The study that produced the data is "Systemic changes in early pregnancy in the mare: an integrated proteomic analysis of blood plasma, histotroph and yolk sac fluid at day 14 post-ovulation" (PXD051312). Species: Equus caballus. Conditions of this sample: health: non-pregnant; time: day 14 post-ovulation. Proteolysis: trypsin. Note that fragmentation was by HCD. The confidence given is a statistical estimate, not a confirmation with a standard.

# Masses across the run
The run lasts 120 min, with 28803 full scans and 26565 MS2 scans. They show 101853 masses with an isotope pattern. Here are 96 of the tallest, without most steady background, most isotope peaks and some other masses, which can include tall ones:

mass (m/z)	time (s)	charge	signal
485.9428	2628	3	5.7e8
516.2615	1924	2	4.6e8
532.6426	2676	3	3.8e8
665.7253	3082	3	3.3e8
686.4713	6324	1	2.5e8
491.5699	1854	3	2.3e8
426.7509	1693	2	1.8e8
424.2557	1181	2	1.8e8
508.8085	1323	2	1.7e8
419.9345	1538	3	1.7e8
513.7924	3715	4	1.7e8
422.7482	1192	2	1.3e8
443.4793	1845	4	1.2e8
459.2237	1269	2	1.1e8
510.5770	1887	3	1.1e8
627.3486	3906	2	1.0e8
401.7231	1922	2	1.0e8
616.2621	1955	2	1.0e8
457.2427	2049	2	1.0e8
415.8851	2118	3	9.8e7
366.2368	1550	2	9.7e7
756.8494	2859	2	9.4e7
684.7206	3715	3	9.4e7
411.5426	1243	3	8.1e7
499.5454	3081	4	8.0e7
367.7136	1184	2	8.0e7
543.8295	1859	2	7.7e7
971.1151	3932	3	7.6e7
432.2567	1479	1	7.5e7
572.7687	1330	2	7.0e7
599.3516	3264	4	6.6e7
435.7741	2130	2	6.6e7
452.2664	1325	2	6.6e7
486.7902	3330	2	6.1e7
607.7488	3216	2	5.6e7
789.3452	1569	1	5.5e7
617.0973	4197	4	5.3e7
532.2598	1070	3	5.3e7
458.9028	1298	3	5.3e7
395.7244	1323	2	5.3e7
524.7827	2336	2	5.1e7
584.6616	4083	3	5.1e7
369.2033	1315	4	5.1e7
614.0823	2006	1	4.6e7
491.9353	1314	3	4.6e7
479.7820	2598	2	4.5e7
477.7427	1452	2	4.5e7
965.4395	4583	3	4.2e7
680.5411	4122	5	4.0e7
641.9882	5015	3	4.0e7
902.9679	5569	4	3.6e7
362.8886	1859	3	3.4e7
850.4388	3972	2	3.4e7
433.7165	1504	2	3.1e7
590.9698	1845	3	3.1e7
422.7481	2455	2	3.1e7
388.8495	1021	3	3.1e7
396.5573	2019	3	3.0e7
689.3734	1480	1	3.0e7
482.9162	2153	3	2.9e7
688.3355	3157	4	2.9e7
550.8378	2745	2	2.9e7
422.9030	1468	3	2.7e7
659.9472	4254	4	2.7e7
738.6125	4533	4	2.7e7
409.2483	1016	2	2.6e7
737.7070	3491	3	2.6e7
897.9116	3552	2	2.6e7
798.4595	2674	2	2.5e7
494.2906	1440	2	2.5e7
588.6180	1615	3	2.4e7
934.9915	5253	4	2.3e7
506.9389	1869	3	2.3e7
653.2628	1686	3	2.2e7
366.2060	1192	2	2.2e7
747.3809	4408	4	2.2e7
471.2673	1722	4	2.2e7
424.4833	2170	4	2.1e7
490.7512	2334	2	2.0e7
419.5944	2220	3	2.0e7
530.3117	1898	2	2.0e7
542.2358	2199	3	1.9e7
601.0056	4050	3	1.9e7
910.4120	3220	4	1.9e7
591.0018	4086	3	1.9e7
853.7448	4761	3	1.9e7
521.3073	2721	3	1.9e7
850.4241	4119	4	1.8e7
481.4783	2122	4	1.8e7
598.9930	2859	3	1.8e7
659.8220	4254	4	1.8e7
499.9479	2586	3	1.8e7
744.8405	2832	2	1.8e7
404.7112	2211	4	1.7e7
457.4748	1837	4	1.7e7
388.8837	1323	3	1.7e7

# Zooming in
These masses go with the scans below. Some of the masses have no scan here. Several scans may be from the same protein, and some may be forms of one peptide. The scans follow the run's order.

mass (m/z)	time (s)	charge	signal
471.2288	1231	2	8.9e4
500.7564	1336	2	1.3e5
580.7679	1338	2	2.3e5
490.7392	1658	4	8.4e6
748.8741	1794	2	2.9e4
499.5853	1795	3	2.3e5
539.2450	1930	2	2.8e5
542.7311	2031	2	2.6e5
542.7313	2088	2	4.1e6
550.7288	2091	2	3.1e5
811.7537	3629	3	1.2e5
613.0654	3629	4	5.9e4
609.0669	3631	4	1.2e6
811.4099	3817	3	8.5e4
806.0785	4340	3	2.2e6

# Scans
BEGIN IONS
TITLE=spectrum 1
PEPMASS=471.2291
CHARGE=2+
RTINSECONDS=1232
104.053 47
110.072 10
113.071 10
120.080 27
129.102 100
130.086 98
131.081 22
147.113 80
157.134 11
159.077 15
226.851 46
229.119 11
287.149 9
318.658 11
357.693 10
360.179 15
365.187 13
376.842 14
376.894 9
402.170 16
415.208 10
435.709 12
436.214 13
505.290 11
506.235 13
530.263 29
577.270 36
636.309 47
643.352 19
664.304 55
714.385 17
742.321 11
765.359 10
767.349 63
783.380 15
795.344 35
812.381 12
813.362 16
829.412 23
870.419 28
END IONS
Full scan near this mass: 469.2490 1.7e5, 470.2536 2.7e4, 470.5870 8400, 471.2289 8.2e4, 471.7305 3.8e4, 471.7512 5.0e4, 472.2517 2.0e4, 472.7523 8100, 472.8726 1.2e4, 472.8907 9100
Fragment annotation: 147.11 y1+ +K, 365.19 y3+ +SM, 636.31 y5+ +RD, 318.66 y5++, 783.38 y6+ +F, 870.42 y7+ +S, 435.71 y7++, 159.08 b2+ +AS, 577.27 b5+ +FRD, 664.30 b6+ +S, 795.34 b7+ +M, 129.10 y1-H2O+, 130.09 y1-NH3+, 765.36 y6-H2O+, 131.08 a2+, 767.35 a7+, 506.24 int(SFRD), 104.05 M immonium, 120.08 F immonium, 436.21 y7++ iso1
Putative peptide: ASFRDSMK
Estimated confidence: near certain
Alternatives: none found

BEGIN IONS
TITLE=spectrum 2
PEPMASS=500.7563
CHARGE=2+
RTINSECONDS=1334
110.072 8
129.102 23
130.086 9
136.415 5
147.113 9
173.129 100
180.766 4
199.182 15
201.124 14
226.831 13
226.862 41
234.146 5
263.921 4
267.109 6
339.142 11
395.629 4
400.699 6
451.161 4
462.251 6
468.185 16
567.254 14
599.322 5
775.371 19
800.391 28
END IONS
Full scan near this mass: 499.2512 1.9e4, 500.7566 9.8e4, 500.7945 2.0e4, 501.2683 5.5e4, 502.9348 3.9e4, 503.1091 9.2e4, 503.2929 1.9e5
Fragment annotation: 147.11 y1+ +K, 234.15 y2+ +S, 462.25 y4+ +EV, 599.32 y5+ +H, 800.39 y7+ +SN, 400.70 y7++, 201.12 b2+ +TV, 129.10 y1-H2O+, 130.09 y1-NH3+, 173.13 a2+, 267.11 int(HE), 339.14 int(SNH), 468.19 int(SNHE), 110.07 H immonium
Putative peptide: TVSNHEVSK
Estimated confidence: near certain
Alternatives: none found

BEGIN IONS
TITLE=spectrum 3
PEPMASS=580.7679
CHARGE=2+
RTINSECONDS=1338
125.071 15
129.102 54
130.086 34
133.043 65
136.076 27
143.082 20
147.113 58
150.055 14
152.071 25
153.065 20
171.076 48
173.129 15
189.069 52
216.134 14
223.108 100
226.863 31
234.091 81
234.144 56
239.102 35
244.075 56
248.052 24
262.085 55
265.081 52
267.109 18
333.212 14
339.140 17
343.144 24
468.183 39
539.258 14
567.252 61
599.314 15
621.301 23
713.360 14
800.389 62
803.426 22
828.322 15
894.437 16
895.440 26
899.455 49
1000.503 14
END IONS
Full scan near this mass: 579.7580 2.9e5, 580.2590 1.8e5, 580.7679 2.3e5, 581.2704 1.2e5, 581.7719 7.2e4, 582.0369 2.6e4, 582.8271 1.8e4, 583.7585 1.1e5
Against scan 2, the neutral mass is about 160.02 Da heavier. Shared peaks include that scan's y1+, y2+, y5+ and y7+.
Fragment annotation: 147.11 y1+ +K, 234.14 y2+ +S, 333.21 y3+ +V, 599.31 y5+ +HE, 713.36 y6+ +N, 800.39 y7+ +S, 899.46 y8+ +V, 1000.50 y9+ +T, 262.09 b2+ +C(+57.02)T, 828.32 b7+, 129.10 y1-H2O+, 130.09 y1-NH3+, 216.13 y2-H2O+, 244.08 b2-H2O+, 343.14 b3-H2O+, 133.04 a1+, 234.09 a2+, 267.11 int(HE), 339.14 int(SNH), 468.18 int(SNHE)
Putative peptide: C(+57.02)TVSNHEVSK
Estimated confidence: very likely
Alternatives: none found

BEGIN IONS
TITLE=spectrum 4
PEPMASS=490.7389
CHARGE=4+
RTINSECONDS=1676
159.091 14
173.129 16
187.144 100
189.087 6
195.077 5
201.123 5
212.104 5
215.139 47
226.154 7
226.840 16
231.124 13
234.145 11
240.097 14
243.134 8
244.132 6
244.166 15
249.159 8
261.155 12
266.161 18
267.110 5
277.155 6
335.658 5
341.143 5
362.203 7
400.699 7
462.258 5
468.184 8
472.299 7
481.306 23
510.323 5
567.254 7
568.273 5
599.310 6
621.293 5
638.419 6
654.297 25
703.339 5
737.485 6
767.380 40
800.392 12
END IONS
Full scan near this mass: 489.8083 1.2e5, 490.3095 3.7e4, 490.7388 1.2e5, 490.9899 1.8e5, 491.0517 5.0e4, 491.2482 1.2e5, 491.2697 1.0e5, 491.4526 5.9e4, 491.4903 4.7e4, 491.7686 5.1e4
Relative to scan 2, this peptide measures about 959.43 Da heavier. Recurring here: scan 2's y2+, y4+ and y5+.
Fragment annotation: 234.15 y2+ +SK, 462.26 y4+ +EV, 599.31 y5+ +H, 568.27 y14+++, 800.39 b6+, 400.70 b6++, 240.10 b2-H2O+, 341.14 b3-H2O+, 159.09 W immonium
Putative peptide: EQTVRWC(+57.02)TVSNHEVSK
Estimated confidence: likely
Alternatives: none found

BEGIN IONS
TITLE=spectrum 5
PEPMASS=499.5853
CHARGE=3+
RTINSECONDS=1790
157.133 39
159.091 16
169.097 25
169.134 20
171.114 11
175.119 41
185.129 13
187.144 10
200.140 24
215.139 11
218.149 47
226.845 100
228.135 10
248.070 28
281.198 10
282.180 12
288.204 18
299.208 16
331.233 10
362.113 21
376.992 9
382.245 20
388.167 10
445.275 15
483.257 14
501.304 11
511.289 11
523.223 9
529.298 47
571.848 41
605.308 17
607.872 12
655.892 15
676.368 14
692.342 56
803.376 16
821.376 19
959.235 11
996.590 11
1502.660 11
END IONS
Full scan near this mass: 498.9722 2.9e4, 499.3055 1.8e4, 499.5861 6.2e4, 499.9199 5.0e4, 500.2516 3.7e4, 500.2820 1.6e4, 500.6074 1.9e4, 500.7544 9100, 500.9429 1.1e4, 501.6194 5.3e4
Fragment annotation: 218.15 y2+ +AK, 331.23 y3+ +L, 445.28 y4+ +N, 605.31 y5+ +C(+57.02), 692.34 y6+ +S, 821.38 y7+ +E, 200.14 b2+ +KA, 299.21 b3+ +V, 529.30 b5+ +TE, 676.37 b6+ +F, 803.38 y7-H2O+, 281.20 b3-H2O+, 282.18 b3-NH3+, 382.25 b4-H2O+, 511.29 b5-H2O+, 501.30 a5+, 362.11 int(SC(+57.02)N), 388.17 int(C(+57.02)NL)
Putative peptide: KAVTEFESC(+57.02)NLAK
Estimated confidence: near certain
Alternatives: none found

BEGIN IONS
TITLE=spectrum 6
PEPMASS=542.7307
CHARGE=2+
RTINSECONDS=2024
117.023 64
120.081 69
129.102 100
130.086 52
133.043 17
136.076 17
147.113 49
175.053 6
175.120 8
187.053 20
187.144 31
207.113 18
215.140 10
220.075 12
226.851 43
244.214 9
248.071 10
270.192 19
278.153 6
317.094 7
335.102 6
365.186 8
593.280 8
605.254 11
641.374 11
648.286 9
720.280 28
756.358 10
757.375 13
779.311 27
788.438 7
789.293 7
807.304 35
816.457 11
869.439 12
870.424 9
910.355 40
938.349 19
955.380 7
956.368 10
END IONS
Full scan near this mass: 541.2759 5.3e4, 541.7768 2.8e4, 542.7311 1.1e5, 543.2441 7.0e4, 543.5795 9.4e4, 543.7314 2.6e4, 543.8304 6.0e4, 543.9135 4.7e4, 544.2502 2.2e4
Against scan 1, this peptide measures about 143.00 Da heavier. Recurring here: that scan's y1+, y3+ and y7+. Shifted by that mass: scan 1's b5+ to 720.28 (b6+ here), b6+ to 807.30 (b7+ here), b7+ to 938.35 (b8+ here).
Fragment annotation: 147.11 y1+ +K, 278.15 y2+ +M, 365.19 y3+ +S, 870.42 y7+, 605.25 b5+, 720.28 b6+ +D, 807.30 b7+ +S, 938.35 b8+ +M, 129.10 y1-H2O+, 130.09 y1-NH3+, 789.29 b7-H2O+, 187.05 a2+, 779.31 a7+, 910.36 a8+, 120.08 F immonium
Putative peptide: C(+39.99)ASFRDSMK
Estimated confidence: likely
Alternatives: none found

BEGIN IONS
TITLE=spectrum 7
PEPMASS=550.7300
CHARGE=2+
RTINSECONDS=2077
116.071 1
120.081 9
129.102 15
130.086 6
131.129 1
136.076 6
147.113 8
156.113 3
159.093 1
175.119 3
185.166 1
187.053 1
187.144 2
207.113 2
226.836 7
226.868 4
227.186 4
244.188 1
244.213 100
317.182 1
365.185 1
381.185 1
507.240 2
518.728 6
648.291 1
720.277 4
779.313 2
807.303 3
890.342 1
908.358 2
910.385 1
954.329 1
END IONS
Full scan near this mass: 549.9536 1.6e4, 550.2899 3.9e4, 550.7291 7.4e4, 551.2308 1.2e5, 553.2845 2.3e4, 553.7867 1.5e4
Fragment annotation: 147.11 y1+ +K, 381.19 y3+ +SM(+15.99), 720.28 b6+, 807.30 b7+ +S, 954.33 b8+ +M(+15.99), 129.10 y1-H2O+, 130.09 y1-NH3+, 317.18 y3-CH4SO+, 890.34 b8-CH4SO+, 187.05 a2+, 779.31 a7+, 518.73 precursor-CH4SO++, 120.08 F immonium
Putative peptide: C(+39.99)ASFRDSM(+15.99)K
Estimated confidence: long shot
Alternatives: none found

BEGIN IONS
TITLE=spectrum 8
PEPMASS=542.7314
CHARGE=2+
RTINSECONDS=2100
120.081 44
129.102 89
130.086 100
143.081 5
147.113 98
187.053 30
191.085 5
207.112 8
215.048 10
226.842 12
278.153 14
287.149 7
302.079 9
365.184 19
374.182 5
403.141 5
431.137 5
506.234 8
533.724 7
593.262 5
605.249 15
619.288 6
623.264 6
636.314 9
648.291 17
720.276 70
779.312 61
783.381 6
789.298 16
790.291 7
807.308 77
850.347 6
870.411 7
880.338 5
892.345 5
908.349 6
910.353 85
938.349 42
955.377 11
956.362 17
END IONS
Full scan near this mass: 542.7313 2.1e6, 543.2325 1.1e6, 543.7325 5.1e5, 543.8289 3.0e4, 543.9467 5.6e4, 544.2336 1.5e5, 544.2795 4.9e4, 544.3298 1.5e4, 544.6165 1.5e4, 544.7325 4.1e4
Against scan 1, the neutral mass is about 143.00 Da heavier. The peaks in common include that scan's y1+, y3+, y5+, y6+ and y7+. Shifted by that mass: that scan's b2+ to 302.08 (b3+ here), b5+ to 720.28 (b6+ here), b6+ to 807.31 (b7+ here), b7+ to 938.35 (b8+ here).
Fragment annotation: 147.11 y1+ +K, 278.15 y2+ +M, 365.18 y3+ +S, 636.31 y5+ +RD, 783.38 y6+ +F, 870.41 y7+ +S, 215.05 b2+ +C(+39.99)A, 302.08 b3+ +S, 605.25 b5+ +FR, 720.28 b6+ +D, 807.31 b7+ +S, 938.35 b8+ +M, 129.10 y1-H2O+, 130.09 y1-NH3+, 619.29 y5-NH3+, 431.14 b4-H2O+, 789.30 b7-H2O+, 187.05 a2+, 779.31 a7+, 910.35 a8+, 533.72 precursor-H2O++, 506.23 int(SFRD), 120.08 F immonium
Putative peptide: C(+39.99)ASFRDSMK
Estimated confidence: likely
Alternatives: none found

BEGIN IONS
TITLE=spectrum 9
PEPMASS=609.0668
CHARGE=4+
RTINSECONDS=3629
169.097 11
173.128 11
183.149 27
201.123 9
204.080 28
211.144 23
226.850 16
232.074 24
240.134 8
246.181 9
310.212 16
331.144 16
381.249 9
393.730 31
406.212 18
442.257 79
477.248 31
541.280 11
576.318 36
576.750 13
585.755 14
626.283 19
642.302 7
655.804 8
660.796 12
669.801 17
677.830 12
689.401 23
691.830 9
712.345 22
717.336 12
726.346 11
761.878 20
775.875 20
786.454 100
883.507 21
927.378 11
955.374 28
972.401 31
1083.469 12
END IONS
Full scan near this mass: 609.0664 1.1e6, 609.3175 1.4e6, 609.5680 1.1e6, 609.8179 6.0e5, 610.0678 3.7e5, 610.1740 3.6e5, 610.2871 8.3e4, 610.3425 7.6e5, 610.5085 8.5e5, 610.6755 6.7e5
Fragment annotation: 246.18 y2+ +VK, 406.21 y3+ +C(+57.02), 477.25 y4+ +A, 576.32 y5+ +V, 689.40 y6+ +L, 786.45 y7+ +P, 393.73 y7++, 883.51 y8+ +P, 442.26 y8++, 232.07 b2+ +C(+57.02)A, 955.37 b8+, 1083.47 b9+ +K, 585.76 b10++ +S, 642.30 b11++ +I, 691.83 b12++ +V, 775.88 b14++ +PA, 576.75 b10-H2O++, 204.08 a2+, 927.38 a8+, 169.10 int(PA), 173.13 int(SI-CO), 183.15 int(PL-CO), 201.12 int(SI), 211.14 int(PL), 310.21 int(IVP), 331.14 int(VAC(+57.02)), 381.25 int(IVPA), 541.28 int(PLVAC(+57.02))
Putative peptide: C(+57.02)ASFRDSMKSIVPAPPLVAC(+57.02)VK
Estimated confidence: near certain
Alternatives: none found

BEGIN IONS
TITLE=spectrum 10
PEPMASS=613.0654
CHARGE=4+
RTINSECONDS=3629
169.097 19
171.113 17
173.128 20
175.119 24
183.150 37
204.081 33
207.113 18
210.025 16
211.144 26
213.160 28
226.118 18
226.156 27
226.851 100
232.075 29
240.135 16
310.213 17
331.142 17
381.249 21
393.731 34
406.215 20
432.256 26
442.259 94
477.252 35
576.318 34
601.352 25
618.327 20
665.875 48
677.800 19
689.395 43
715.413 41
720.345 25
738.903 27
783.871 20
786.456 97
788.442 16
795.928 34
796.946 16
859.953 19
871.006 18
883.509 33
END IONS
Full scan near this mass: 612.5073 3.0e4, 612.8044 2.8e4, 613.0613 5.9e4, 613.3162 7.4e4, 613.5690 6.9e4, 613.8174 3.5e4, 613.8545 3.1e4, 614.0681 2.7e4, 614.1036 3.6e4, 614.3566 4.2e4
Against scan 9, the neutral mass is about 15.99 Da heavier. Recurring here: that scan's y3+, y4+, y5+, y6+, y7+, y7++, y8+ and y8++. Shifted by that mass, divided by the ion's charge: scan 9's b14++ to 783.87.
Fragment annotation: 406.22 y3+ +C(+57.02)VK, 477.25 y4+ +A, 576.32 y5+ +V, 689.40 y6+ +L, 786.46 y7+ +P, 393.73 y7++, 883.51 y8+ +P, 442.26 y8++, 232.08 b2+ +C(+57.02)A, 783.87 b14++, 204.08 a2+, 310.21 int(IVP), 331.14 int(VAC(+57.02)), 381.25 int(IVPA)
Putative peptide: C(+57.02)ASFRDSM(+15.99)KSIVPAPPLVAC(+57.02)VK
Estimated confidence: very likely
Alternatives: none found

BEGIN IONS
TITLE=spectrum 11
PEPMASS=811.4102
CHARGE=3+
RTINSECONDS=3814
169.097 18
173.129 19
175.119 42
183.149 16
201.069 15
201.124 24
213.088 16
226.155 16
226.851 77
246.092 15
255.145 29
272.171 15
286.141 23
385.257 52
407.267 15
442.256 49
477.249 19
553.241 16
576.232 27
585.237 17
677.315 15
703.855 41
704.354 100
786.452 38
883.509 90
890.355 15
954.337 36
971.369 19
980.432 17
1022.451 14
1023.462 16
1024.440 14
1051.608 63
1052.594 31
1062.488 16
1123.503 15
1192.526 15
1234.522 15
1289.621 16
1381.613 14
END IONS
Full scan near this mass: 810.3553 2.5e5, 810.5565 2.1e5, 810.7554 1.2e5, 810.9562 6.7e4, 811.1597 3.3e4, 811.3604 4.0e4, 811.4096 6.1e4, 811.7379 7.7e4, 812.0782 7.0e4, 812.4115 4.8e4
Fragment annotation: 477.25 y4+, 786.45 y7+ +PLV, 883.51 y8+ +P, 442.26 y8++, 1051.61 y10+ +PA, 954.34 b8+, 585.24 b10++ +KS, 1381.61 b12+ +IV, 576.23 b10-H2O++, 407.27 int(PPLV)
Putative peptide: C(+39.99)ASFRDSM(+15.99)KSIVPAPPLVAC(+57.02)VK
Estimated confidence: long shot
Alternatives: none found

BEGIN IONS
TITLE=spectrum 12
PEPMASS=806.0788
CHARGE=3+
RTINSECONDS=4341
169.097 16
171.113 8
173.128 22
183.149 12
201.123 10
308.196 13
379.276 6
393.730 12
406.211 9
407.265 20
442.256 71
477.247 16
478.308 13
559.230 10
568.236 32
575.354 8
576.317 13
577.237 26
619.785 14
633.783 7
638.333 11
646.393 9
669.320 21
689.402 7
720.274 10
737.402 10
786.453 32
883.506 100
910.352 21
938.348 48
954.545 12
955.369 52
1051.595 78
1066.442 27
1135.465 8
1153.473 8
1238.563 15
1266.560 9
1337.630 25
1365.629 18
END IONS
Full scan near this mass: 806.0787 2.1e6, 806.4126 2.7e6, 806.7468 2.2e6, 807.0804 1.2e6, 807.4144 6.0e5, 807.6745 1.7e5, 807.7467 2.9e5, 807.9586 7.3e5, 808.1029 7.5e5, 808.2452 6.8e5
Relative to scan 9, the neutral mass is about 17.02 Da lighter. Shared peaks include that scan's y3+, y4+, y5+, y6+, y7+, y7++, y8+ and y8++. Shifted by that mass, divided by the ion's charge: that scan's b8+ to 938.35, b9+ to 1066.44, b10++ to 577.24, b11++ to 633.78.
Fragment annotation: 406.21 y3+ +C(+57.02)VK, 477.25 y4+ +A, 576.32 y5+ +V, 689.40 y6+ +L, 786.45 y7+ +P, 393.73 y7++, 883.51 y8+ +P, 442.26 y8++, 954.55 y9+ +A, 1051.60 y10+ +P, 720.27 b6+, 938.35 b8+ +SM, 1066.44 b9+ +K, 1153.47 b10+ +S, 577.24 b10++, 1266.56 b11+ +I, 633.78 b11++, 1365.63 b12+ +V, 1135.47 b10-H2O+, 568.24 b10-H2O++, 910.35 a8+, 1238.56 a11+, 1337.63 a12+, 169.10 int(PA), 171.11 int(VA), 173.13 int(SI-CO), 201.12 int(SI), 308.20 int(PPL), 407.27 int(PPLV), 575.35 int(PAPPLV), 638.33 int(PPLVAC(+57.02))
Putative peptide: C(+39.99)ASFRDSMKSIVPAPPLVAC(+57.02)VK
Estimated confidence: likely
Alternatives: none found

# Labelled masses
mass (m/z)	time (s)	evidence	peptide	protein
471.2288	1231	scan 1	ASFRDSMK	TF
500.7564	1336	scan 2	TVSNHEVSK	TF
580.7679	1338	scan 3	C(+57.02)TVSNHEVSK	TF
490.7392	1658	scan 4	EQTVRWC(+57.02)TVSNHEVSK (uncertain)	TF, if the peptide is right
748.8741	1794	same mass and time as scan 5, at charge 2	KAVTEFESC(+57.02)NLAK	a variant or close relative of TF
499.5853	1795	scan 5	KAVTEFESC(+57.02)NLAK	a variant or close relative of TF
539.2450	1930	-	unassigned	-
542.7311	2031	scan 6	C(+39.99)ASFRDSMK (uncertain)	TF, if the peptide is right
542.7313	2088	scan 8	C(+39.99)ASFRDSMK (uncertain)	TF, if the peptide is right
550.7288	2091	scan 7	C(+39.99)ASFRDSM(+15.99)K (only a guess)	TF, if the peptide is right
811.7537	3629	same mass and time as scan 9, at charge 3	C(+57.02)ASFRDSMKSIVPAPPLVAC(+57.02)VK	TF
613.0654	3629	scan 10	C(+57.02)ASFRDSM(+15.99)KSIVPAPPLVAC(+57.02)VK	TF
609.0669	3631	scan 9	C(+57.02)ASFRDSMKSIVPAPPLVAC(+57.02)VK	TF
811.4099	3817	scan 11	C(+39.99)ASFRDSM(+15.99)KSIVPAPPLVAC(+57.02)VK (only a guess)	TF, if the peptide is right
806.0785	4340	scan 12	C(+39.99)ASFRDSMKSIVPAPPLVAC(+57.02)VK (uncertain)	TF, if the peptide is right

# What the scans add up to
- Scans 1, 2, 3, 5, 9 and 10: 5 peptides of Serotransferrin (TF, P27425) or of its close relatives. Scans 4, 6, 7, 8, 11 and 12 may belong here too.